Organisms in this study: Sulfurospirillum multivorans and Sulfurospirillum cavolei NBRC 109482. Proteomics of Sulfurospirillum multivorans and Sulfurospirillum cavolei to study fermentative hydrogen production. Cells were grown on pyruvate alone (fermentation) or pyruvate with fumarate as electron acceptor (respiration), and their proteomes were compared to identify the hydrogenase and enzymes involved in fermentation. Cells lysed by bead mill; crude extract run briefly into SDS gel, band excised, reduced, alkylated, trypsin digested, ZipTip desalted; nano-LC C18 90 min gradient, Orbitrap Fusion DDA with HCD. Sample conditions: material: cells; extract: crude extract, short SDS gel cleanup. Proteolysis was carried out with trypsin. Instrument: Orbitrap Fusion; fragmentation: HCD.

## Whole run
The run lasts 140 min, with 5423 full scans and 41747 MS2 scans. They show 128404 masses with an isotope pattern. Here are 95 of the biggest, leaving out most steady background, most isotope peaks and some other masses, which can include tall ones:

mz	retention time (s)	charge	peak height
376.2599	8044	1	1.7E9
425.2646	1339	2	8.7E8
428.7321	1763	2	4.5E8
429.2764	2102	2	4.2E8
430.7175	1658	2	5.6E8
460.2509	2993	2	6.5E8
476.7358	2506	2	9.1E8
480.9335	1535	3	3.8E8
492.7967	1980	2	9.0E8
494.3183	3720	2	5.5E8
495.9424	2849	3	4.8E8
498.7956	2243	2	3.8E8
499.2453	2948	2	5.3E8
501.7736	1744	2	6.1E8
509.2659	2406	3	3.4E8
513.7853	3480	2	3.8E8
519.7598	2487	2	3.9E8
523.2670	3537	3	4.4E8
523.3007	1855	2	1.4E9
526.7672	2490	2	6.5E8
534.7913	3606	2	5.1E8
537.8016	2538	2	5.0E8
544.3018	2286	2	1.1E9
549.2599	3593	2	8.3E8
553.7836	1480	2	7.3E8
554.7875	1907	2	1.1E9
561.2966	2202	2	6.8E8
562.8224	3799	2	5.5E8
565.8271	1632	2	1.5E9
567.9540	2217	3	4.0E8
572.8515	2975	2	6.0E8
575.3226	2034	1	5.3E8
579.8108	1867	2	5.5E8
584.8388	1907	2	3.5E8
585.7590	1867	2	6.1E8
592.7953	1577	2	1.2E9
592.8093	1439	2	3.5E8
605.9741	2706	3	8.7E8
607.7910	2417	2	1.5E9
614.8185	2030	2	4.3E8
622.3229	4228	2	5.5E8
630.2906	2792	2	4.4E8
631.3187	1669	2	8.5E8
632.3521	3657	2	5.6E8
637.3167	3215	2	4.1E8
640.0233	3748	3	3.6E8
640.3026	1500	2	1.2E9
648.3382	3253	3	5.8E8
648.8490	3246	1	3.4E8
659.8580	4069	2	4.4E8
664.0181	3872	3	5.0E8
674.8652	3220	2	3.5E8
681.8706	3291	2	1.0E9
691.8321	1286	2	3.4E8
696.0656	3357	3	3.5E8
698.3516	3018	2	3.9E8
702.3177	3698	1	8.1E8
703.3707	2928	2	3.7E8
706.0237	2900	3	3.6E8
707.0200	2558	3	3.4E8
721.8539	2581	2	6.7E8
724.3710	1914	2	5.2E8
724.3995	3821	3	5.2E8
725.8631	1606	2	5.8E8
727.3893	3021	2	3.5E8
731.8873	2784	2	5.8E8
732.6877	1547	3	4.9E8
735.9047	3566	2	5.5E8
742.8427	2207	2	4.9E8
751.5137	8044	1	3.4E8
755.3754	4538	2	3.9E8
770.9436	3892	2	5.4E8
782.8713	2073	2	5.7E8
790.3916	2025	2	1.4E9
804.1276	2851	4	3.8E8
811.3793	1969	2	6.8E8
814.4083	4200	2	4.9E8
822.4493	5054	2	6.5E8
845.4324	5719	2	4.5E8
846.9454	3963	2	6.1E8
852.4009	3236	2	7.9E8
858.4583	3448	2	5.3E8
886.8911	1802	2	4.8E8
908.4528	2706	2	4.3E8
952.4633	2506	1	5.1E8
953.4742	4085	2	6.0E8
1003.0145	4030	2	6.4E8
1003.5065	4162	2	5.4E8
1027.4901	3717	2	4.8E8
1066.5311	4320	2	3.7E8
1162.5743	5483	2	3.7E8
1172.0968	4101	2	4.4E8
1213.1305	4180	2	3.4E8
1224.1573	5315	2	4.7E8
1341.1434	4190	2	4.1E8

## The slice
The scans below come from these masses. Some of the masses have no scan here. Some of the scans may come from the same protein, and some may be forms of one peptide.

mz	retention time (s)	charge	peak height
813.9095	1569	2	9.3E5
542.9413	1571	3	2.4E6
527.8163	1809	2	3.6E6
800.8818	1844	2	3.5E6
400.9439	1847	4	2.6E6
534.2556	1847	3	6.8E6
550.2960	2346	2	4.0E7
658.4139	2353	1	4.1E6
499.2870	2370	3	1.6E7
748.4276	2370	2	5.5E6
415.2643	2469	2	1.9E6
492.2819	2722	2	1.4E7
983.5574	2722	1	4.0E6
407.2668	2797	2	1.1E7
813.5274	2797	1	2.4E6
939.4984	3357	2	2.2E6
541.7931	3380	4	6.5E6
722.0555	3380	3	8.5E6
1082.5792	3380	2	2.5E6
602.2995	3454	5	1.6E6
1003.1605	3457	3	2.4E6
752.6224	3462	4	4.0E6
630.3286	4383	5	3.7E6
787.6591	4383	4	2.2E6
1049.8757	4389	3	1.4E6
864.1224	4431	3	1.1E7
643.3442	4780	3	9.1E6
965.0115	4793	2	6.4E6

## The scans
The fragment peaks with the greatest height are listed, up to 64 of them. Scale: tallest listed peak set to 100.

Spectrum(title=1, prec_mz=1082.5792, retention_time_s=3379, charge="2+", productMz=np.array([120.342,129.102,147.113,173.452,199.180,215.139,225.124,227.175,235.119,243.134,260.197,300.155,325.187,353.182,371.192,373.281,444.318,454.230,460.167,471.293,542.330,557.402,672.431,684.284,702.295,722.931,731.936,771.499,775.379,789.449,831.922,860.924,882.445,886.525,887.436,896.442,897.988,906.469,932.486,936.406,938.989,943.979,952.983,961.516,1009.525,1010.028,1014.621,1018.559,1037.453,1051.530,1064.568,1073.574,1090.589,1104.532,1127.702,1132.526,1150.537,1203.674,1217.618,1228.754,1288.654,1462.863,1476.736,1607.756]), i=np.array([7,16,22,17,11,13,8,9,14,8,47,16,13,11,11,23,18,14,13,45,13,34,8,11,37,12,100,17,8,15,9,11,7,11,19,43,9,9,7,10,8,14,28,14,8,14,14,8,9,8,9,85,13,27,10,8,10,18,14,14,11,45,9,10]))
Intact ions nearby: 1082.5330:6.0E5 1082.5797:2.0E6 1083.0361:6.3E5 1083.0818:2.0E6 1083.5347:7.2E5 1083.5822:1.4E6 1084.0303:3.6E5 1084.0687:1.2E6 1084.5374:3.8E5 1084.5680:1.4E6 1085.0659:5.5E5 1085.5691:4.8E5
Candidate: ELGATDDPHTLKDVDLAIIK
Certainty: near certain, 99%
Source protein: Lactate utilization protein C (SMUL_1035, A0AA86AKL3)
Peak identities: 147.113 [y_1], 260.197 [y_2], 373.281 [y_3], 444.318 [y_4], 557.402 [y_5], 672.431 [y_6], 771.499 [y_7], 886.525 [y_8], 1014.621 [y_9], 1127.702 [y_10], 1228.754 [y_11], 1462.863 [y_13], 731.936 [y_13++], 789.449 [y_14++], 961.516 [y_18++], 243.134 [b_2], 300.155 [b_3], 371.192 [b_4], 702.295 [b_7], 936.406 [b_9], 1037.453 [b_10], 1150.537 [b_11], 1607.756 [b_15], 860.924 [b_16++], 896.442 [b_17++], 952.983 [b_18++], 1009.525 [b_19++], 129.102 [y_1-H2O], 722.931 [y_13-H2O++], 225.124 [b_2-H2O], 353.182 [b_4-H2O], 454.230 [b_5-H2O], 684.284 [b_7-H2O], 1132.526 [b_11-H2O], 887.436 [b_17-H2O++], 943.979 [b_18-H2O++], 215.139 [a_2], 1073.574 [precursor-H2O++], 199.180 [int. II-CO], 227.175 [int. II], 235.119 [int. PH], 1010.028 [b_19++ M+1]

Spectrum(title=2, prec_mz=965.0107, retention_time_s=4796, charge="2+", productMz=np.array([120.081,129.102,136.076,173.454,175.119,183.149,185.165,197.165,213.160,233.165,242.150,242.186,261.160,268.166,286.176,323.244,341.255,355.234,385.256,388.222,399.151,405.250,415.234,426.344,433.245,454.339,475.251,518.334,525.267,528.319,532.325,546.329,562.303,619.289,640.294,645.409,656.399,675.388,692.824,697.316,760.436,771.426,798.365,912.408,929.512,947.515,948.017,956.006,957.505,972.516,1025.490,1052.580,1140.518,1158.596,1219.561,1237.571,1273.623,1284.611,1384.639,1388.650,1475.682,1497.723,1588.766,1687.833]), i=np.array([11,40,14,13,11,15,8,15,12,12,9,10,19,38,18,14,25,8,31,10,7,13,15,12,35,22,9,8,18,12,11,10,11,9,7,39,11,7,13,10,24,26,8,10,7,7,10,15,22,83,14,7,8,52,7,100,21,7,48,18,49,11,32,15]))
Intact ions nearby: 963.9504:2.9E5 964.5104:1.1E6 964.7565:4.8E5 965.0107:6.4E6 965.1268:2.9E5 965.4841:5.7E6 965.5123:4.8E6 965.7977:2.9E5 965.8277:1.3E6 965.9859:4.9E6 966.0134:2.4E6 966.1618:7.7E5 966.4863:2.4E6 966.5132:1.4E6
Candidate: ISFGDKDIFGLFISGPSK via the M+1 peak
Certainty: toss-up, 60%
Source protein: Lactate utilization protein C (SMUL_1035, A0AA86AKL3), if the peptide is right
Peak identities: 388.222 [y_4], 475.251 [y_5], 1052.580 [y_10], 129.102 [y_1-H2O], 956.006 [precursor-NH3++], 120.081 [imm. F]

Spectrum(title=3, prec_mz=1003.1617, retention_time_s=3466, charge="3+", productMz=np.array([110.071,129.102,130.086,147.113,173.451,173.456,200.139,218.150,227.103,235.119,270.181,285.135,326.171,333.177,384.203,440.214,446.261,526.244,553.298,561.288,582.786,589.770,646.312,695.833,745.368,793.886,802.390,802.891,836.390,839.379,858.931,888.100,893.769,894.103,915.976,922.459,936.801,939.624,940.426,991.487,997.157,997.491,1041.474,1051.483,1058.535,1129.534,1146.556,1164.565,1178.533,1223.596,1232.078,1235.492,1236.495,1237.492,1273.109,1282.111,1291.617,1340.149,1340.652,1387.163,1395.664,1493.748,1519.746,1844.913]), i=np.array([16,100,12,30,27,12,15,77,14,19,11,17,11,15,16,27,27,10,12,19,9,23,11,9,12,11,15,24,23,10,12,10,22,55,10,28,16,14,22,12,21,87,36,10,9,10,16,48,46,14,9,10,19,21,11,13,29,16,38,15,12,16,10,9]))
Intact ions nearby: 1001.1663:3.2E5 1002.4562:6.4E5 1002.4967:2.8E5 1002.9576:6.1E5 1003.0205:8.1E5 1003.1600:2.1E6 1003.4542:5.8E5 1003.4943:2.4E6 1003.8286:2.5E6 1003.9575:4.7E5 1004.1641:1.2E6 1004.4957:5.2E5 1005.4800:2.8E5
Candidate: EAKPHNSESALPEVNILHTTYDDLDAK
Certainty: near certain, 99%
Source protein: Lactate utilization protein C (SMUL_1035, A0AA86AKL3)
Peak identities: 147.113 [y_1], 218.150 [y_2], 333.177 [y_3], 446.261 [y_4], 561.288 [y_5], 839.379 [y_7], 940.426 [y_8], 1041.474 [y_9], 1178.533 [y_10], 589.770 [y_10++], 1291.617 [y_11], 646.312 [y_11++], 922.459 [y_16++], 1340.149 [y_24++], 893.769 [y_24+++], 1051.483 [b_10], 526.244 [b_10++], 1164.565 [b_11], 582.786 [b_11++], 695.833 [b_13++], 745.368 [b_14++], 802.390 [b_15++], 858.931 [b_16++], 1395.664 [b_25++], 129.102 [y_1-H2O], 130.086 [y_1-NH3], 200.139 [y_2-H2O], 1146.556 [b_11-H2O], 1387.163 [b_25-NH3++], 997.157 [precursor-H2O+++], 997.491 [precursor-NH3+++], 227.103 [int. PE], 235.119 [int. PH], 326.171 [int. PEV], 440.214 [int. PEVN], 553.298 [int. PEVNI], 110.071 [imm. H], 802.891 [b_15++ M+1], 894.103 [y_24+++ M+1], 1340.652 [y_24++ M+1]

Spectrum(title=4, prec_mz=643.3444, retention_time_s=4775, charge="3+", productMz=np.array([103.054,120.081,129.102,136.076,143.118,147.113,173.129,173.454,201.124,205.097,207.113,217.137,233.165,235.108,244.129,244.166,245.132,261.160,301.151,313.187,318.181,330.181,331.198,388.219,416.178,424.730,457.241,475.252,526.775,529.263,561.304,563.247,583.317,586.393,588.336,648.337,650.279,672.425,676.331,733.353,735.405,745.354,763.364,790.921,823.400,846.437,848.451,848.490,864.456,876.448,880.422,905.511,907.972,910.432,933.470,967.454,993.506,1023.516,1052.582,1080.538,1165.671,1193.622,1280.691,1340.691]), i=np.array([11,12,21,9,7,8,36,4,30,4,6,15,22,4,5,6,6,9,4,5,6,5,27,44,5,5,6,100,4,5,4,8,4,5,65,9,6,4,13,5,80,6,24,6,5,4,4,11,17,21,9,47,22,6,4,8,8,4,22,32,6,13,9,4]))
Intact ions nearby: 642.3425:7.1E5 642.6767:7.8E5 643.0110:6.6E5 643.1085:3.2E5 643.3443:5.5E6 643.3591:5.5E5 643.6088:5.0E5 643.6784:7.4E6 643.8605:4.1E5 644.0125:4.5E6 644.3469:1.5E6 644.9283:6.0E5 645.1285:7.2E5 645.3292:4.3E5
Candidate: ISFGDKDIFGLFISGPSK
Certainty: near certain, 99%
Source protein: Lactate utilization protein C (SMUL_1035, A0AA86AKL3)
Peak identities: 147.113 [y_1], 331.198 [y_3], 388.219 [y_4], 475.252 [y_5], 588.336 [y_6], 735.405 [y_7], 848.490 [y_8], 905.511 [y_9], 1052.582 [y_10], 1165.671 [y_11], 1280.691 [y_12], 790.921 [y_15++], 864.456 [y_16++], 907.972 [y_17++], 201.124 [b_2], 648.337 [b_6], 763.364 [b_7], 876.448 [b_8], 1023.516 [b_9], 1080.538 [b_10], 1193.622 [b_11], 1340.691 [b_12], 129.102 [y_1-H2O], 313.187 [y_3-H2O], 457.241 [y_5-H2O], 330.181 [b_3-H2O], 745.354 [b_7-H2O], 173.129 [a_2], 848.451 [a_8], 205.097 [int. FG], 207.113 [int. SF-CO], 233.165 [int. IF-CO], 235.108 [int. SF], 244.129 [int. DK], 261.160 [int. IF], 301.151 [int. GDK], 318.181 [int. IFG], 416.178 [int. GDKD], 120.081 [imm. F]

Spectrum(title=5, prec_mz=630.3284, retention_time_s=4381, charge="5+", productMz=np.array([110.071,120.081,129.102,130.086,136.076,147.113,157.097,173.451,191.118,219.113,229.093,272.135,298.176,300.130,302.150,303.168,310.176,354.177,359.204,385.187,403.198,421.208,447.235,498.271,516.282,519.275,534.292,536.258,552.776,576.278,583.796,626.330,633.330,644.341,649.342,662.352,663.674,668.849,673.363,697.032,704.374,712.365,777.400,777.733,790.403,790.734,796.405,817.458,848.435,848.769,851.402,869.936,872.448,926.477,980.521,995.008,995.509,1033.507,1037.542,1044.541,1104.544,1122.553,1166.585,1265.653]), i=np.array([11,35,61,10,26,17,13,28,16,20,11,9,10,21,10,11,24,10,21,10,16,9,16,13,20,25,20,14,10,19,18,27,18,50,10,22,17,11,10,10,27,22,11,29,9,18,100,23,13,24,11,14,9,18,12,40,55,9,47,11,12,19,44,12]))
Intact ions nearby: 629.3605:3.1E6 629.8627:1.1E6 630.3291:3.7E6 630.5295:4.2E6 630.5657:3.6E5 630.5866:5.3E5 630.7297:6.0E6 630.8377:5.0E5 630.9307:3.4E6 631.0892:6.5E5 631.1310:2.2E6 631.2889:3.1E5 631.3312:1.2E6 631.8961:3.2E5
Candidate: FATTLAGVGGNAVHLDSLSAVEGYIKEHYK
Certainty: near certain, 99%
Source protein: Lactate utilization protein C (SMUL_1035, A0AA86AKL3)
Peak identities: 147.113 [y_1], 310.176 [y_2], 447.235 [y_3], 576.278 [y_4], 704.374 [y_5], 817.458 [y_6], 980.521 [y_7], 1037.542 [y_8], 519.275 [y_8++], 1166.585 [y_9], 583.796 [y_9++], 1265.653 [y_10], 633.330 [y_10++], 668.849 [y_11++], 712.365 [y_12++], 869.936 [y_15++], 926.477 [y_16++], 995.008 [y_17++], 663.674 [y_17+++], 1044.541 [y_18++], 777.400 [y_21+++], 796.405 [y_22+++], 848.435 [y_24+++], 219.113 [b_2], 421.208 [b_4], 534.292 [b_5], 662.352 [b_7], 129.102 [y_1-H2O], 130.086 [y_1-NH3], 302.150 [b_3-H2O], 403.198 [b_4-H2O], 516.282 [b_5-H2O], 644.341 [b_7-H2O], 191.118 [a_2], 157.097 [int. GV], 229.093 [int. GGN], 300.130 [int. GGNA], 110.071 [imm. H], 120.081 [imm. F], 136.076 [imm. Y], 777.733 [y_21+++ M+1], 848.769 [y_24+++ M+1], 995.509 [y_17++ M+1]

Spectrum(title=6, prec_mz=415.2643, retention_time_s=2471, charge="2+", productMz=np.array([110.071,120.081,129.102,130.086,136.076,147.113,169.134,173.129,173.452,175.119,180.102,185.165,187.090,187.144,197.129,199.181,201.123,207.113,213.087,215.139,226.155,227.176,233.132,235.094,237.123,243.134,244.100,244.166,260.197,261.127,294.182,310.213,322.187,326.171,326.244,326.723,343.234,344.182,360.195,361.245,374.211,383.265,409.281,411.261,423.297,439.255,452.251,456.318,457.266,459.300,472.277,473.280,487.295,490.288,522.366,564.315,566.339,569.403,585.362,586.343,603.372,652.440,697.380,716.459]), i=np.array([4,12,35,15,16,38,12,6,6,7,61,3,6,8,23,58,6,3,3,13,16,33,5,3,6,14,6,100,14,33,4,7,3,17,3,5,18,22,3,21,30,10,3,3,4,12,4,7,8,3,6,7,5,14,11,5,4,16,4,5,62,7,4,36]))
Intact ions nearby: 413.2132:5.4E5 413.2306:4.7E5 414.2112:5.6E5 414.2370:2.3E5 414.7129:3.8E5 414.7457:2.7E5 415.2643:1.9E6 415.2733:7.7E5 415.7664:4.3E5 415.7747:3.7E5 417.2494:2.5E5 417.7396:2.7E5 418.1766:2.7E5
Candidate: LM[Oxidation]IIVPK
Certainty: near certain, 99%
Source protein: Lactate utilization protein C (SMUL_1035, A0AA86AKL3)
Peak identities: 147.113 [y_1], 244.166 [y_2], 343.234 [y_3], 456.318 [y_4], 569.403 [y_5], 261.127 [b_2], 374.211 [b_3], 487.295 [b_4], 129.102 [y_1-H2O], 130.086 [y_1-NH3], 226.155 [y_2-H2O], 652.440 [y_6-CH4SO], 197.129 [b_2-CH4SO], 310.213 [b_3-CH4SO], 423.297 [b_4-CH4SO], 522.366 [b_5-CH4SO], 233.132 [a_2], 459.300 [a_4], 383.265 [precursor-CH4SO++], 326.244 [int. IIV], 473.280 [int. M[Oxidation]IIV]
Likely interfering peptide: ILLETIK (2+, m/z 415.27): 227.176 [b_2], 260.197 [y_2], 361.245 [y_3], 490.288 [y_4], 603.372 [y_5], 716.459 [y_6]

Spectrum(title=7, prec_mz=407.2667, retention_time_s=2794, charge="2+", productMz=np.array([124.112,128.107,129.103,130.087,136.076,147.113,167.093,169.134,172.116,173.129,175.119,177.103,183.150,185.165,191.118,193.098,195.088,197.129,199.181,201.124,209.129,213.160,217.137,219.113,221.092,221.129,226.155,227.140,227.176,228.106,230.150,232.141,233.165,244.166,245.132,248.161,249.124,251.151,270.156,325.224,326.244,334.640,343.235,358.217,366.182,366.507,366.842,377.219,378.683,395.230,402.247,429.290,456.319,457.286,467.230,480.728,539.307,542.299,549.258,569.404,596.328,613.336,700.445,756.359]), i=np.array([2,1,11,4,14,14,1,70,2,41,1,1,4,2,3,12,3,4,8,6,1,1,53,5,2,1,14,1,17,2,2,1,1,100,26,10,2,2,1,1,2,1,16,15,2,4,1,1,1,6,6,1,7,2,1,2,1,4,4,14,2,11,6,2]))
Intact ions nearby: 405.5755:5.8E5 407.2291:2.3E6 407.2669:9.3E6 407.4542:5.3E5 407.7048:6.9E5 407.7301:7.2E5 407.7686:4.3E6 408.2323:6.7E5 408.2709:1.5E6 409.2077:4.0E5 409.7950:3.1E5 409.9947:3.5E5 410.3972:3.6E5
Against scan 6, the neutral mass is about 16.00 Da lighter. Shared peaks include scan 6's y_1, y_2, y_3, y_4 and y_5. Shifted by that mass: scan 6's b_2 to 245.132, b_3 to 358.217.
Candidate: LMIIVPK
Certainty: near certain, 99%
Source protein: Lactate utilization protein C (SMUL_1035, A0AA86AKL3)
Peak identities: 147.113 [y_1], 244.166 [y_2], 343.235 [y_3], 456.319 [y_4], 569.404 [y_5], 700.445 [y_6], 245.132 [b_2], 358.217 [b_3], 129.103 [y_1-H2O], 130.087 [y_1-NH3], 226.155 [y_2-H2O], 227.140 [y_2-NH3], 325.224 [y_3-H2O], 217.137 [a_2], 169.134 [int. VP-CO], 185.165 [int. IV-CO], 197.129 [int. VP], 199.181 [int. II-CO], 213.160 [int. IV], 227.176 [int. II], 326.244 [int. IIV], 457.286 [int. MIIV]

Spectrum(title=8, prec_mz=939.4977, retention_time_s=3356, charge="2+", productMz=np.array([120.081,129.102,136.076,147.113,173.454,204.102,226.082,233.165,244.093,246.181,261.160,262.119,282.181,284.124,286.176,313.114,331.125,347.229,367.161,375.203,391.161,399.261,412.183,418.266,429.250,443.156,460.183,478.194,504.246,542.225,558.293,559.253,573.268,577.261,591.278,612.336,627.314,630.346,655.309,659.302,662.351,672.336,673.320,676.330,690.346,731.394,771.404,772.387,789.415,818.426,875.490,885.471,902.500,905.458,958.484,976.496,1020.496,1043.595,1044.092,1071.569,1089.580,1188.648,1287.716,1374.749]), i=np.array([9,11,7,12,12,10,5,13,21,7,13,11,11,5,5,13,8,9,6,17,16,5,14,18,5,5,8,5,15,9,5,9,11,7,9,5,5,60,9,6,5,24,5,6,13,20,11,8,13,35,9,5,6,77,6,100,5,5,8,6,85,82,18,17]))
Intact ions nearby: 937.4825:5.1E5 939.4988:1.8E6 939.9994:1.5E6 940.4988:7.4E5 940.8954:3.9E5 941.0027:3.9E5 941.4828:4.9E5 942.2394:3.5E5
Candidate: IFNESVVLASSTPDATVK
Certainty: near certain, 99%
Source protein: Periplasmic protein (SMUL_0849, A0AA86AMC3)
Peak identities: 147.113 [y_1], 246.181 [y_2], 347.229 [y_3], 418.266 [y_4], 630.346 [y_6], 731.394 [y_7], 818.426 [y_8], 905.458 [y_9], 976.496 [y_10], 1089.580 [y_11], 1188.648 [y_12], 1287.716 [y_13], 1374.749 [y_14], 261.160 [b_2], 375.203 [b_3], 504.246 [b_4], 591.278 [b_5], 690.346 [b_6], 789.415 [b_7], 902.500 [b_8], 129.102 [y_1-H2O], 612.336 [y_6-H2O], 958.484 [y_10-H2O], 1071.569 [y_11-H2O], 573.268 [b_5-H2O], 672.336 [b_6-H2O], 673.320 [b_6-NH3], 771.404 [b_7-H2O], 772.387 [b_7-NH3], 885.471 [b_8-NH3], 233.165 [a_2], 662.351 [a_6], 226.082 [int. NE-H2O], 244.093 [int. NE], 262.119 [int. FN], 284.124 [int. PDA], 286.176 [int. SVV], 313.114 [int. NES-H2O], 331.125 [int. NES], 391.161 [int. FNE], 399.261 [int. SVVL], 478.194 [int. FNES], 120.081 [imm. F]

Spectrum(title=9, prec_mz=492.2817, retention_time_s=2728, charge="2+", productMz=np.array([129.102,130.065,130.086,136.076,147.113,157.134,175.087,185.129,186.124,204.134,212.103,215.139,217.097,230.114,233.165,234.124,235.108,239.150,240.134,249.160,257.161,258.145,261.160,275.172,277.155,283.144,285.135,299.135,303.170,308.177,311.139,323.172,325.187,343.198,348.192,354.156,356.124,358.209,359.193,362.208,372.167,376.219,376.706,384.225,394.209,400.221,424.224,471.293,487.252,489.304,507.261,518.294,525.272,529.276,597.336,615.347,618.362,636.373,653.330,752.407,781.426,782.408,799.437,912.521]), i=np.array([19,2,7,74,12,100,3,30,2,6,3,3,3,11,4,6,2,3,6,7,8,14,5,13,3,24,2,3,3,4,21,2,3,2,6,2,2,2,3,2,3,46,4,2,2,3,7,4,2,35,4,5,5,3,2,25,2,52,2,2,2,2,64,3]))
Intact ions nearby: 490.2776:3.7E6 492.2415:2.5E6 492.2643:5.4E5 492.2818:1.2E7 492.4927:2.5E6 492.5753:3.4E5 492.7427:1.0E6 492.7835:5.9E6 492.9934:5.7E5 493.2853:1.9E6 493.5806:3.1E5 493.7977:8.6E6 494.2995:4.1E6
Candidate: ALYFITQK
Certainty: near certain, 99%
Source protein: Lactate utilization protein C (SMUL_1035, A0AA86AKL3)
Peak identities: 147.113 [y_1], 275.172 [y_2], 376.219 [y_3], 489.304 [y_4], 636.373 [y_5], 799.437 [y_6], 400.221 [y_6++], 912.521 [y_7], 185.129 [b_2], 348.192 [b_3], 129.102 [y_1-H2O], 130.086 [y_1-NH3], 257.161 [y_2-H2O], 258.145 [y_2-NH3], 358.209 [y_3-H2O], 359.193 [y_3-NH3], 471.293 [y_4-H2O], 618.362 [y_5-H2O], 781.426 [y_6-H2O], 782.408 [y_6-NH3], 157.134 [a_2], 212.103 [int. TQ-H2O], 215.139 [int. IT], 230.114 [int. TQ], 233.165 [int. FI-CO], 249.160 [int. LY-CO], 261.160 [int. FI], 277.155 [int. LY], 283.144 [int. YF-CO], 311.139 [int. YF], 325.187 [int. ITQ-H2O], 343.198 [int. ITQ], 362.208 [int. FIT], 424.224 [int. LYF], 525.272 [int. YFIT], 136.076 [imm. Y]

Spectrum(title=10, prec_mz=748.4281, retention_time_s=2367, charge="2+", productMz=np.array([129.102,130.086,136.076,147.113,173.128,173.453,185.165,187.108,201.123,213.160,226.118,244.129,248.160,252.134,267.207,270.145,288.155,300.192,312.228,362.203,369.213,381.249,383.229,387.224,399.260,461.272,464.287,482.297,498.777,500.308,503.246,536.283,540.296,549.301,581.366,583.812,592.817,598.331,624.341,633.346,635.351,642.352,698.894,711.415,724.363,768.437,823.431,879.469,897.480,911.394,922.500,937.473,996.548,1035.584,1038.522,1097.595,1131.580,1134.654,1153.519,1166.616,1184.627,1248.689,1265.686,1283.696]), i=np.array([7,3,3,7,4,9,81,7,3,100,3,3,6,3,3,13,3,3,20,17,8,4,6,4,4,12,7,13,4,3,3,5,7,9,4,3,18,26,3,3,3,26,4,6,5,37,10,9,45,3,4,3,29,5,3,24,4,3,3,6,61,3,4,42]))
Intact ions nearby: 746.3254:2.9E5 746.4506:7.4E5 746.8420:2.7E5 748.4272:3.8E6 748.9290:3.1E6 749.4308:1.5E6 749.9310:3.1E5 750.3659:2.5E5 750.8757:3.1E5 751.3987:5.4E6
Candidate: VIVSTVEGLHVNTK
Certainty: near certain, 99%
Source protein: Lactate utilization protein C (SMUL_1035, A0AA86AKL3)
Peak identities: 147.113 [y_1], 248.160 [y_2], 362.203 [y_3], 461.272 [y_4], 598.331 [y_5], 711.415 [y_6], 768.437 [y_7], 897.480 [y_8], 996.548 [y_9], 498.777 [y_9++], 1097.595 [y_10], 549.301 [y_10++], 1184.627 [y_11], 592.817 [y_11++], 1283.696 [y_12], 642.352 [y_12++], 698.894 [y_13++], 213.160 [b_2], 312.228 [b_3], 399.260 [b_4], 500.308 [b_5], 1035.584 [b_10], 1134.654 [b_11], 1248.689 [b_12], 129.102 [y_1-H2O], 130.086 [y_1-NH3], 879.469 [y_8-H2O], 540.296 [y_10-H2O++], 1166.616 [y_11-H2O], 583.812 [y_11-H2O++], 1265.686 [y_12-H2O], 633.346 [y_12-H2O++], 381.249 [b_4-H2O], 482.297 [b_5-H2O], 581.366 [b_6-H2O], 185.165 [a_2], 173.128 [int. TV-CO], 187.108 [int. VS], 201.123 [int. TV], 270.145 [int. VST-H2O], 288.155 [int. VST], 300.192 [int. IVS], 387.224 [int. VSTV]

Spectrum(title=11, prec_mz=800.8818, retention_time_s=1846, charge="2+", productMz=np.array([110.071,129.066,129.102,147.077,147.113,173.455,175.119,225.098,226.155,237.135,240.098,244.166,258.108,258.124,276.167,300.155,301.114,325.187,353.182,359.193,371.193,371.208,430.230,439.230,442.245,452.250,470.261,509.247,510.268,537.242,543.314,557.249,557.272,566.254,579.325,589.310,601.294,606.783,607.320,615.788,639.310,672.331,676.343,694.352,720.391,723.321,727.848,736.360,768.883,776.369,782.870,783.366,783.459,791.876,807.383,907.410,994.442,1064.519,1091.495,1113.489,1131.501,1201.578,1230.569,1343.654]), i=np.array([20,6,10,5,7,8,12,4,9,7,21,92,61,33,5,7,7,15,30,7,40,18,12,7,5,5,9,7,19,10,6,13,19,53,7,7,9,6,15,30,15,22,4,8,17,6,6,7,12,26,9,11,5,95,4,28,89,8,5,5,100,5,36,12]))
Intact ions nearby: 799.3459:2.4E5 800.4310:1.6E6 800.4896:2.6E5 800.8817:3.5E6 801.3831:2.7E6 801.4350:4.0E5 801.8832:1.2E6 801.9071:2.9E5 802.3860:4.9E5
Candidate: EQIVHSMHEAYTR
Certainty: near certain, 99%
Source protein: Lactate utilization protein C (SMUL_1035, A0AA86AKL3)
Peak identities: 175.119 [y_1], 276.167 [y_2], 439.230 [y_3], 510.268 [y_4], 639.310 [y_5], 776.369 [y_6], 907.410 [y_7], 994.442 [y_8], 1131.501 [y_9], 566.254 [y_9++], 1230.569 [y_10], 615.788 [y_10++], 1343.654 [y_11], 672.331 [y_11++], 736.360 [y_12++], 258.108 [b_2], 371.193 [b_3], 470.261 [b_4], 607.320 [b_5], 694.352 [b_6], 1091.495 [b_9], 1113.489 [y_9-H2O], 557.249 [y_9-H2O++], 606.783 [y_10-H2O++], 727.848 [y_12-NH3++], 240.098 [b_2-H2O], 353.182 [b_3-H2O], 452.250 [b_4-H2O], 589.310 [b_5-H2O], 676.343 [b_6-H2O], 807.383 [b_7-H2O], 537.242 [b_9-H2O++], 579.325 [a_5], 791.876 [precursor-H2O++], 225.098 [int. HS], 237.135 [int. VH], 110.071 [imm. H]

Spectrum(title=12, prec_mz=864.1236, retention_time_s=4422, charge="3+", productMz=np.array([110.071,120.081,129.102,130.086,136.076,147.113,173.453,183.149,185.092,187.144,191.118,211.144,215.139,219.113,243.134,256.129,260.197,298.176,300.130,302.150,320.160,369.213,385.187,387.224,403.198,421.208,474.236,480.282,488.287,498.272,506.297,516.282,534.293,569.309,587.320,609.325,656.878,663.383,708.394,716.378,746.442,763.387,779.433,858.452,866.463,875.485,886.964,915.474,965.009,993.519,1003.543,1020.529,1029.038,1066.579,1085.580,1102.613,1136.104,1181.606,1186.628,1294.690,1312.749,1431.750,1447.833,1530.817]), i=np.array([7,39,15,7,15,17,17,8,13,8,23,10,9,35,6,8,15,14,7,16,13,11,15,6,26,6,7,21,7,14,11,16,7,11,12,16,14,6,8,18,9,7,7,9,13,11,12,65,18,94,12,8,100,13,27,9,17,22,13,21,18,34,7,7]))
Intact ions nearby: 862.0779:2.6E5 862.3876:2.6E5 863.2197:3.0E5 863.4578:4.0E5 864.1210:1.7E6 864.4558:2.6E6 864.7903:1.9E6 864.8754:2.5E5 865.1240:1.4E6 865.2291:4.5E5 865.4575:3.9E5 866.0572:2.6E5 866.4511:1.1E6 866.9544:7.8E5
Against scan 5, this peptide measures about 557.26 Da lighter. The peaks in common include scan 5's b_2, b_4, b_5 and y_1. Shifted by that mass, divided by the ion's charge: that scan's y_6 to 260.197 (y_2 here), y_8 to 480.282 (y_4 here), y_9 to 609.325 (y_5 here), y_10 to 708.394 (y_6 here), y_17++ to 716.378 (y_13++ here).
Candidate: FATTLAGVGGNAVHLDSLSAVEGYIK
Certainty: near certain, 99%
Source protein: Lactate utilization protein C (SMUL_1035, A0AA86AKL3)
Peak identities: 147.113 [y_1], 260.197 [y_2], 480.282 [y_4], 609.325 [y_5], 708.394 [y_6], 779.433 [y_7], 866.463 [y_8], 1066.579 [y_10], 1181.606 [y_11], 1294.690 [y_12], 1431.750 [y_13], 716.378 [y_13++], 1530.817 [y_14], 858.452 [y_16++], 886.964 [y_17++], 915.474 [y_18++], 965.009 [y_19++], 993.519 [y_20++], 1029.038 [y_21++], 1085.580 [y_22++], 1136.104 [y_23++], 1186.628 [y_24++], 219.113 [b_2], 320.160 [b_3], 421.208 [b_4], 534.293 [b_5], 129.102 [y_1-H2O], 130.086 [y_1-NH3], 1020.529 [y_21-NH3++], 302.150 [b_3-H2O], 403.198 [b_4-H2O], 516.282 [b_5-H2O], 587.320 [b_6-H2O], 191.118 [a_2], 506.297 [a_5], 187.144 [int. TL-CO], 215.139 [int. TL], 300.130 [int. GGNA], 387.224 [int. ATTL], 110.071 [imm. H], 120.081 [imm. F], 136.076 [imm. Y]

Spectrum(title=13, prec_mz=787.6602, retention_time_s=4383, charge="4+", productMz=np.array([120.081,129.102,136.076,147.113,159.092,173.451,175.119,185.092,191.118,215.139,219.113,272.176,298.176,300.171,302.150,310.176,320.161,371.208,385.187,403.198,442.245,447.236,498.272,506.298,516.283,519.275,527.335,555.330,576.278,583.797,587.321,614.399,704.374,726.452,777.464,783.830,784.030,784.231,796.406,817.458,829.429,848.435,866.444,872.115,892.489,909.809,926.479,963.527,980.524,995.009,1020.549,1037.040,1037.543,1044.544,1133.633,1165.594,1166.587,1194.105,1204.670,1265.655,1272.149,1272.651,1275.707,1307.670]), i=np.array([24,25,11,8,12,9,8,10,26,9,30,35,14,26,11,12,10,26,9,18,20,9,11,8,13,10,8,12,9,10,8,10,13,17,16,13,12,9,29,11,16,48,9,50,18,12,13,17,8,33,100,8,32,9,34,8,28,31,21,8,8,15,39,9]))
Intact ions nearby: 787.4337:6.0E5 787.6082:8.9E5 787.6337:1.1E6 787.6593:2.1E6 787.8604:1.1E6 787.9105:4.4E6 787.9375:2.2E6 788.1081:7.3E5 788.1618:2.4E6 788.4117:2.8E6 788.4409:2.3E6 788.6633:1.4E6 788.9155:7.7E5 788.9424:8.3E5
The same neutral mass as scan 5, at another charge and at about the same time. Recurring here: scan 5's y_9, y_9++, y_10, y_16++, y_17++, y_18++, y_22+++ and y_24+++.
Candidate: FATTLAGVGGNAVHLDSLSAVEGYIKEHYK
Certainty: near certain, 99%
Source protein: Lactate utilization protein C (SMUL_1035, A0AA86AKL3)
Peak identities: 147.113 [y_1], 310.176 [y_2], 447.236 [y_3], 576.278 [y_4], 704.374 [y_5], 817.458 [y_6], 980.524 [y_7], 1037.543 [y_8], 519.275 [y_8++], 1166.587 [y_9], 583.797 [y_9++], 1265.655 [y_10], 926.479 [y_16++], 995.009 [y_17++], 1044.544 [y_18++], 1165.594 [y_21++], 1194.105 [y_22++], 796.406 [y_22+++], 829.429 [y_23+++], 1272.149 [y_24++], 848.435 [y_24+++], 1307.670 [y_25++], 872.115 [y_25+++], 909.809 [y_26+++], 219.113 [b_2], 320.161 [b_3], 129.102 [y_1-H2O], 302.150 [b_3-H2O], 403.198 [b_4-H2O], 516.283 [b_5-H2O], 587.321 [b_6-H2O], 191.118 [a_2], 215.139 [int. TL], 120.081 [imm. F], 136.076 [imm. Y], 1272.651 [y_24++ M+1]

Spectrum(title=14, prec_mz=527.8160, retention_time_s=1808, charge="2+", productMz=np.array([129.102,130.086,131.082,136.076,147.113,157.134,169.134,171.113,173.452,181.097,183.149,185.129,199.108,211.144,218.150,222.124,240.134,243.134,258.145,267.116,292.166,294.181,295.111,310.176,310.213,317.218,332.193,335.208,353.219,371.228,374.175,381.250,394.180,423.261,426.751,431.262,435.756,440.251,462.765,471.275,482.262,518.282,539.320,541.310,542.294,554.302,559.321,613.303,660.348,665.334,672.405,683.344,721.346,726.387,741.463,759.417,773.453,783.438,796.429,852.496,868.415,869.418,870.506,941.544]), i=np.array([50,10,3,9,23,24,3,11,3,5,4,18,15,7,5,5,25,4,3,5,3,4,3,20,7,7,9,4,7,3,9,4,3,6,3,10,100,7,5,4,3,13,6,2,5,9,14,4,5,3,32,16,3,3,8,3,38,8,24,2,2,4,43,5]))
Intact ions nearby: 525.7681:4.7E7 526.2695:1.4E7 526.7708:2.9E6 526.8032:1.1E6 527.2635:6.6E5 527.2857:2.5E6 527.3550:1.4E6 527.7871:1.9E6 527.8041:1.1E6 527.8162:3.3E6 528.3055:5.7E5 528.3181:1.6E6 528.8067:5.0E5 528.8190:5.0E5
Candidate: IAPTIQVGQK
Certainty: near certain, 99%
Source protein: Periplasmic protein (SMUL_0849, A0AA86AMC3)
Peak identities: 147.113 [y_1], 332.193 [y_3], 431.262 [y_4], 559.321 [y_5], 672.405 [y_6], 773.453 [y_7], 870.506 [y_8], 435.756 [y_8++], 941.544 [y_9], 471.275 [y_9++], 185.129 [b_2], 129.102 [y_1-H2O], 130.086 [y_1-NH3], 258.145 [y_2-NH3], 542.294 [y_5-NH3], 852.496 [y_8-H2O], 426.751 [y_8-H2O++], 462.765 [y_9-NH3++], 157.134 [a_2], 171.113 [int. PT-CO], 181.097 [int. PT-H2O], 199.108 [int. PT], 440.251 [int. PTIQ], 539.320 [int. PTIQV]

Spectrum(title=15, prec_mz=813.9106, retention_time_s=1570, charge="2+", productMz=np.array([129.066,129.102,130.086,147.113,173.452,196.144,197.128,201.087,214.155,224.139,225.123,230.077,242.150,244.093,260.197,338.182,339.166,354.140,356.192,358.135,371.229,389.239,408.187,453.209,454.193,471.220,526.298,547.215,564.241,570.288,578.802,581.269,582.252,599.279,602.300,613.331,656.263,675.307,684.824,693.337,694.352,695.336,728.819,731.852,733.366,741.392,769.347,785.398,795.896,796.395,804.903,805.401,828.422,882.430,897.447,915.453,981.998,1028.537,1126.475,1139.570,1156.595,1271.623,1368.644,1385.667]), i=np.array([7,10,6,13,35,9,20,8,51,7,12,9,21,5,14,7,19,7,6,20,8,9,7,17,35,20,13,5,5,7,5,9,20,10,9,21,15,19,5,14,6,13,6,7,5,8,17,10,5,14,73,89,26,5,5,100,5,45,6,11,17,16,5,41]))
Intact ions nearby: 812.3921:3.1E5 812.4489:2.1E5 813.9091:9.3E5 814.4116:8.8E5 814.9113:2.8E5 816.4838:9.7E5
Candidate: QINDQISSQSHEIK
Certainty: near certain, 99%
Source protein: Periplasmic protein (SMUL_0849, A0AA86AMC3)
Peak identities: 147.113 [y_1], 260.197 [y_2], 389.239 [y_3], 526.298 [y_4], 613.331 [y_5], 741.392 [y_6], 828.422 [y_7], 915.453 [y_8], 1028.537 [y_9], 1156.595 [y_10], 578.802 [y_10++], 1271.623 [y_11], 1385.667 [y_12], 693.337 [y_12++], 242.150 [b_2], 356.192 [b_3], 471.220 [b_4], 599.279 [b_5], 129.102 [y_1-H2O], 130.086 [y_1-NH3], 371.229 [y_3-H2O], 897.447 [y_8-H2O], 1139.570 [y_10-NH3], 570.288 [y_10-NH3++], 1368.644 [y_12-NH3], 684.824 [y_12-NH3++], 224.139 [b_2-H2O], 225.123 [b_2-NH3], 338.182 [b_3-H2O], 339.166 [b_3-NH3], 453.209 [b_4-H2O], 454.193 [b_4-NH3], 581.269 [b_5-H2O], 582.252 [b_5-NH3], 694.352 [b_6-H2O], 695.336 [b_6-NH3], 675.307 [b_12-H2O++], 731.852 [b_13-H2O++], 214.155 [a_2], 804.903 [precursor-H2O++], 805.401 [precursor-NH3++], 230.077 [int. ND], 244.093 [int. DQ], 354.140 [int. SHE], 358.135 [int. NDQ]

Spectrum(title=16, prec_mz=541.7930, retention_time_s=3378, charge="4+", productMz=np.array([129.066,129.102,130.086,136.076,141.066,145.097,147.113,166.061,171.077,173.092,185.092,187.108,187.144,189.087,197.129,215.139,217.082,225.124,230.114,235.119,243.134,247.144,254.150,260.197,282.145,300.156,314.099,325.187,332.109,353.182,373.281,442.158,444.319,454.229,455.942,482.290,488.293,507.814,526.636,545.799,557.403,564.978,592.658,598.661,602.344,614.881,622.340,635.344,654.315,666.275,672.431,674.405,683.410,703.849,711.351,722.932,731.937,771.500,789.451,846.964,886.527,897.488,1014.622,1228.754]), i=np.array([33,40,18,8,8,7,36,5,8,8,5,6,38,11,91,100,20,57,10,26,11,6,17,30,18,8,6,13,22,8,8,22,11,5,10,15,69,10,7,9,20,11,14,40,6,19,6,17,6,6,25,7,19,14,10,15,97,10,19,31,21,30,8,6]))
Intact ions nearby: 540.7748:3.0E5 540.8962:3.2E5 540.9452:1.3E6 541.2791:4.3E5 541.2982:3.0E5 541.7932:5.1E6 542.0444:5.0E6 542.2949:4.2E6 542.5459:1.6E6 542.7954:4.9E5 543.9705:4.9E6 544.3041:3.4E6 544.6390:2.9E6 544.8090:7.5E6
The same neutral mass as scan 1, at another charge and at about the same time. Shared peaks include that scan's y_5, y_6, y_7, y_8, y_9, y_11, y_13++ and y_14++.
Candidate: ELGATDDPHTLKDVDLAIIK
Certainty: near certain, 99%
Source protein: Lactate utilization protein C (SMUL_1035, A0AA86AKL3)
Peak identities: 147.113 [y_1], 260.197 [y_2], 373.281 [y_3], 187.144 [y_3++], 444.319 [y_4], 557.403 [y_5], 672.431 [y_6], 771.500 [y_7], 886.527 [y_8], 1014.622 [y_9], 507.814 [y_9++], 1228.754 [y_11], 614.881 [y_11++], 683.410 [y_12++], 455.942 [y_12+++], 731.937 [y_13++], 488.293 [y_13+++], 789.451 [y_14++], 526.636 [y_14+++], 846.964 [y_15++], 564.978 [y_15+++], 897.488 [y_16++], 598.661 [y_16+++], 622.340 [y_17+++], 243.134 [b_2], 300.156 [b_3], 129.102 [y_1-H2O], 130.086 [y_1-NH3], 674.405 [y_12-H2O++], 722.932 [y_13-H2O++], 225.124 [b_2-H2O], 282.145 [b_3-H2O], 353.182 [b_4-H2O], 454.229 [b_5-H2O], 215.139 [a_2], 129.066 [int. GA], 145.097 [int. AT-CO], 173.092 [int. AT], 189.087 [int. TD-CO], 217.082 [int. TD], 230.114 [int. GAT], 235.119 [int. PH], 314.099 [int. TDD-H2O], 332.109 [int. TDD]

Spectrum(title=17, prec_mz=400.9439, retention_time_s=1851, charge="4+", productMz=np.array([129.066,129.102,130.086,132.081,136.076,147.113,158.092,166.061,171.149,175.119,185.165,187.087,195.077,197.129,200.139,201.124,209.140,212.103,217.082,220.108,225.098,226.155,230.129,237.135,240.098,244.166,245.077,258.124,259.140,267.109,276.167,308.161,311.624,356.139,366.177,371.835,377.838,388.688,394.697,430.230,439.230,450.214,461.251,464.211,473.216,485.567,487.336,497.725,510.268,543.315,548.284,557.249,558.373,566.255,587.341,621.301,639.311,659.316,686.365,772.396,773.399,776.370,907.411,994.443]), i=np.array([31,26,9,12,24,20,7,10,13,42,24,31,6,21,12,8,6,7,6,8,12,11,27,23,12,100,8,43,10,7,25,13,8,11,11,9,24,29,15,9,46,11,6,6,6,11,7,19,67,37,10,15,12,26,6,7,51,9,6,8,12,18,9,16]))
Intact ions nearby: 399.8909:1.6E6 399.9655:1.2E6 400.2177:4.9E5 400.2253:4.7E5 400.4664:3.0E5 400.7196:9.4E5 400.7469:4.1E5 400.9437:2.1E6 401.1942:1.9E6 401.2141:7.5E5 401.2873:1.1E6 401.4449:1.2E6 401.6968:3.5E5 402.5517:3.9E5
Same neutral mass as scan 11, in a different charge state and at about the same time. The peaks in common include that scan's y_2, y_3, y_4, y_5, y_6, y_7, y_8 and y_9++.
Candidate: EQIVHSMHEAYTR
Certainty: near certain, 99%
Source protein: Lactate utilization protein C (SMUL_1035, A0AA86AKL3)
Peak identities: 175.119 [y_1], 276.167 [y_2], 439.230 [y_3], 510.268 [y_4], 639.311 [y_5], 776.370 [y_6], 388.688 [y_6++], 907.411 [y_7], 994.443 [y_8], 497.725 [y_8++], 566.255 [y_9++], 377.838 [y_9+++], 158.092 [y_1-NH3], 259.140 [y_2-NH3], 621.301 [y_5-H2O], 557.249 [y_9-H2O++], 240.098 [b_2-H2O], 473.216 [b_8-NH3++], 356.139 [int. HSM], 136.076 [imm. Y]

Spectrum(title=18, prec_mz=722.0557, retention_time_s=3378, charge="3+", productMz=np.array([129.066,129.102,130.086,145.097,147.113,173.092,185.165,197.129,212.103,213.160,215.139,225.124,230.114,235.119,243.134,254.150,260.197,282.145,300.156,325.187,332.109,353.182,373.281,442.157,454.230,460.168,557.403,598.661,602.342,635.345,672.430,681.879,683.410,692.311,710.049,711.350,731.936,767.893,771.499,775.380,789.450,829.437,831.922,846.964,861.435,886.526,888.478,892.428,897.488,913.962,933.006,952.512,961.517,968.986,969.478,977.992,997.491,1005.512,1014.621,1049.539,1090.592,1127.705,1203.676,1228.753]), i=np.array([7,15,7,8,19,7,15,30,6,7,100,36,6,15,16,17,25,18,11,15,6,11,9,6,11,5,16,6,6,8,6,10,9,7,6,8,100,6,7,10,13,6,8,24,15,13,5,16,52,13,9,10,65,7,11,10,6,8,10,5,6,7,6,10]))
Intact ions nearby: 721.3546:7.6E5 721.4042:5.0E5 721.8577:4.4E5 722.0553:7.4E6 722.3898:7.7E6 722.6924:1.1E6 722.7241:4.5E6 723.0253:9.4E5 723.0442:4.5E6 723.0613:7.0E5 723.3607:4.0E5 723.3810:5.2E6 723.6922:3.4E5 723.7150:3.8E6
The same neutral mass as scan 1, at another charge and at about the same time. The peaks in common include that scan's y_7, y_8, y_9, y_10, y_11, y_13++, y_14++ and y_18++.
Candidate: ELGATDDPHTLKDVDLAIIK
Certainty: near certain, 99%
Source protein: Lactate utilization protein C (SMUL_1035, A0AA86AKL3)
Peak identities: 147.113 [y_1], 260.197 [y_2], 373.281 [y_3], 557.403 [y_5], 672.430 [y_6], 771.499 [y_7], 886.526 [y_8], 1014.621 [y_9], 1127.705 [y_10], 1228.753 [y_11], 683.410 [y_12++], 731.936 [y_13++], 789.450 [y_14++], 846.964 [y_15++], 897.488 [y_16++], 933.006 [y_17++], 961.517 [y_18++], 243.134 [b_2], 300.156 [b_3], 129.102 [y_1-H2O], 130.086 [y_1-NH3], 888.478 [y_16-H2O++], 952.512 [y_18-H2O++], 225.124 [b_2-H2O], 282.145 [b_3-H2O], 353.182 [b_4-H2O], 454.230 [b_5-H2O], 215.139 [a_2], 129.066 [int. GA], 145.097 [int. AT-CO], 173.092 [int. AT], 212.103 [int. GAT-H2O], 230.114 [int. GAT], 235.119 [int. PH], 332.109 [int. TDD]
Likely interfering peptide: LVQAEVSHANILSIDTEEAK (3+, m/z 723.05): 213.160 [b_2], 692.311 [y_6], 892.428 [y_8], 1005.512 [y_9], 1049.539 [b_10]

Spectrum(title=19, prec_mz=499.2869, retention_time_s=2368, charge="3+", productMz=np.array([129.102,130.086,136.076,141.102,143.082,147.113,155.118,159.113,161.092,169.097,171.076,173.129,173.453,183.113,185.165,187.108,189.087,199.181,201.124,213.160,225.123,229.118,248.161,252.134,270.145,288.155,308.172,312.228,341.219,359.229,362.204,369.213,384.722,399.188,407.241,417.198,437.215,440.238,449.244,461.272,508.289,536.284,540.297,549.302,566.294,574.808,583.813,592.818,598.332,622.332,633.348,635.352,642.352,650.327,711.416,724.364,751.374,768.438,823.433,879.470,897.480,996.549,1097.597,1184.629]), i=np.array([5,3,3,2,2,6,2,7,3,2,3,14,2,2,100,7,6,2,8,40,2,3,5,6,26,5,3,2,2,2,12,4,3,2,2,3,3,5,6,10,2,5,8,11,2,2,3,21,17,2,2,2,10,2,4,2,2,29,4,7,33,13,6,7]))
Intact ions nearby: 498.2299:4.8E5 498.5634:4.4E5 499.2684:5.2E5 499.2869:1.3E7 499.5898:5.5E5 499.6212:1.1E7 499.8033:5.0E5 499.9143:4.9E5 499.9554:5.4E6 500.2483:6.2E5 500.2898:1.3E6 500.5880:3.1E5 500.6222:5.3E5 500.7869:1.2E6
The same neutral mass as scan 10, in a different charge state and at about the same time. Recurring here: scan 10's y_7, y_8, y_9, y_10, y_10++, y_11, y_11++ and y_12++.
Candidate: VIVSTVEGLHVNTK
Certainty: near certain, 99%
Source protein: Lactate utilization protein C (SMUL_1035, A0AA86AKL3)
Peak identities: 147.113 [y_1], 248.161 [y_2], 362.204 [y_3], 461.272 [y_4], 598.332 [y_5], 711.416 [y_6], 768.438 [y_7], 384.722 [y_7++], 897.480 [y_8], 449.244 [y_8++], 996.549 [y_9], 1097.597 [y_10], 549.302 [y_10++], 1184.629 [y_11], 592.818 [y_11++], 642.352 [y_12++], 213.160 [b_2], 312.228 [b_3], 129.102 [y_1-H2O], 130.086 [y_1-NH3], 879.470 [y_8-H2O], 440.238 [y_8-H2O++], 540.297 [y_10-H2O++], 583.813 [y_11-H2O++], 633.348 [y_12-H2O++], 185.165 [a_2], 159.113 [int. VS-CO], 161.092 [int. ST-CO], 169.097 [int. VS-H2O], 171.076 [int. ST-H2O], 173.129 [int. TV-CO], 183.113 [int. TV-H2O], 187.108 [int. VS], 189.087 [int. ST], 201.124 [int. TV], 229.118 [int. VE], 270.145 [int. VST-H2O], 288.155 [int. VST], 308.172 [int. GLH], 407.241 [int. GLHV], 417.198 [int. STVE], 437.215 [int. EGLH]

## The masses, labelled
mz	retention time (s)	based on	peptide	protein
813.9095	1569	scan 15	QINDQISSQSHEIK	Periplasmic protein (A0AA86AMC3)
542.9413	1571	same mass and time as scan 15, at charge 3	QINDQISSQSHEIK	Periplasmic protein (A0AA86AMC3)
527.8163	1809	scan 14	IAPTIQVGQK	Periplasmic protein (A0AA86AMC3)
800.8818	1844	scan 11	EQIVHSMHEAYTR	Lactate utilization protein C (A0AA86AKL3)
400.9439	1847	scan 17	EQIVHSMHEAYTR	Lactate utilization protein C (A0AA86AKL3)
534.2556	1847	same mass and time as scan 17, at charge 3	EQIVHSMHEAYTR	Lactate utilization protein C (A0AA86AKL3)
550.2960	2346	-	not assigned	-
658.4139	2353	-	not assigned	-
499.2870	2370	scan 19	VIVSTVEGLHVNTK	Lactate utilization protein C (A0AA86AKL3)
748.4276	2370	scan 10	VIVSTVEGLHVNTK	Lactate utilization protein C (A0AA86AKL3)
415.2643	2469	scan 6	LM[Oxidation]IIVPK	Lactate utilization protein C (A0AA86AKL3)
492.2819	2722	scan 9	ALYFITQK	Lactate utilization protein C (A0AA86AKL3)
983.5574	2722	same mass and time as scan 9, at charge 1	ALYFITQK	Lactate utilization protein C (A0AA86AKL3)
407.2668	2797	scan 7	LMIIVPK	Lactate utilization protein C (A0AA86AKL3)
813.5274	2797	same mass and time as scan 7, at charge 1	LMIIVPK	Lactate utilization protein C (A0AA86AKL3)
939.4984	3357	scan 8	IFNESVVLASSTPDATVK	Periplasmic protein (A0AA86AMC3)
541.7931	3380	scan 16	ELGATDDPHTLKDVDLAIIK	Lactate utilization protein C (A0AA86AKL3)
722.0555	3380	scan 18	ELGATDDPHTLKDVDLAIIK	Lactate utilization protein C (A0AA86AKL3)
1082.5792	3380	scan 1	ELGATDDPHTLKDVDLAIIK	Lactate utilization protein C (A0AA86AKL3)
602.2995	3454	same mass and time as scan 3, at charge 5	EAKPHNSESALPEVNILHTTYDDLDAK	Lactate utilization protein C (A0AA86AKL3)
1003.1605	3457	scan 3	EAKPHNSESALPEVNILHTTYDDLDAK	Lactate utilization protein C (A0AA86AKL3)
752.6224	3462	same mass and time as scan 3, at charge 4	EAKPHNSESALPEVNILHTTYDDLDAK	Lactate utilization protein C (A0AA86AKL3)
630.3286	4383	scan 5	FATTLAGVGGNAVHLDSLSAVEGYIKEHYK	Lactate utilization protein C (A0AA86AKL3)
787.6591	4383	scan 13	FATTLAGVGGNAVHLDSLSAVEGYIKEHYK	Lactate utilization protein C (A0AA86AKL3)
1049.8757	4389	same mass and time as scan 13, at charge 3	FATTLAGVGGNAVHLDSLSAVEGYIKEHYK	Lactate utilization protein C (A0AA86AKL3)
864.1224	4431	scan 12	FATTLAGVGGNAVHLDSLSAVEGYIK	Lactate utilization protein C (A0AA86AKL3)
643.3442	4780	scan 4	ISFGDKDIFGLFISGPSK	Lactate utilization protein C (A0AA86AKL3)
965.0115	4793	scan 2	ISFGDKDIFGLFISGPSK via the M+1 peak (uncertain)	Lactate utilization protein C (A0AA86AKL3), if the peptide is right

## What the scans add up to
- Scans 1, 3, 4, 5, 6, 7, 9, 10, 11, 12, 13, 16, 17, 18 and 19: 9 peptides of Lactate utilization protein C (SMUL_1035, A0AA86AKL3). These scans cover residues 13-69, 73-106 and 128-173 of its 196 residues. Scan 2 may belong here too.
- Scans 8, 14 and 15: 3 peptides of Periplasmic protein (SMUL_0849, A0AA86AMC3). These scans cover residues 161-174, 311-328 and 366-375 of its 408 residues.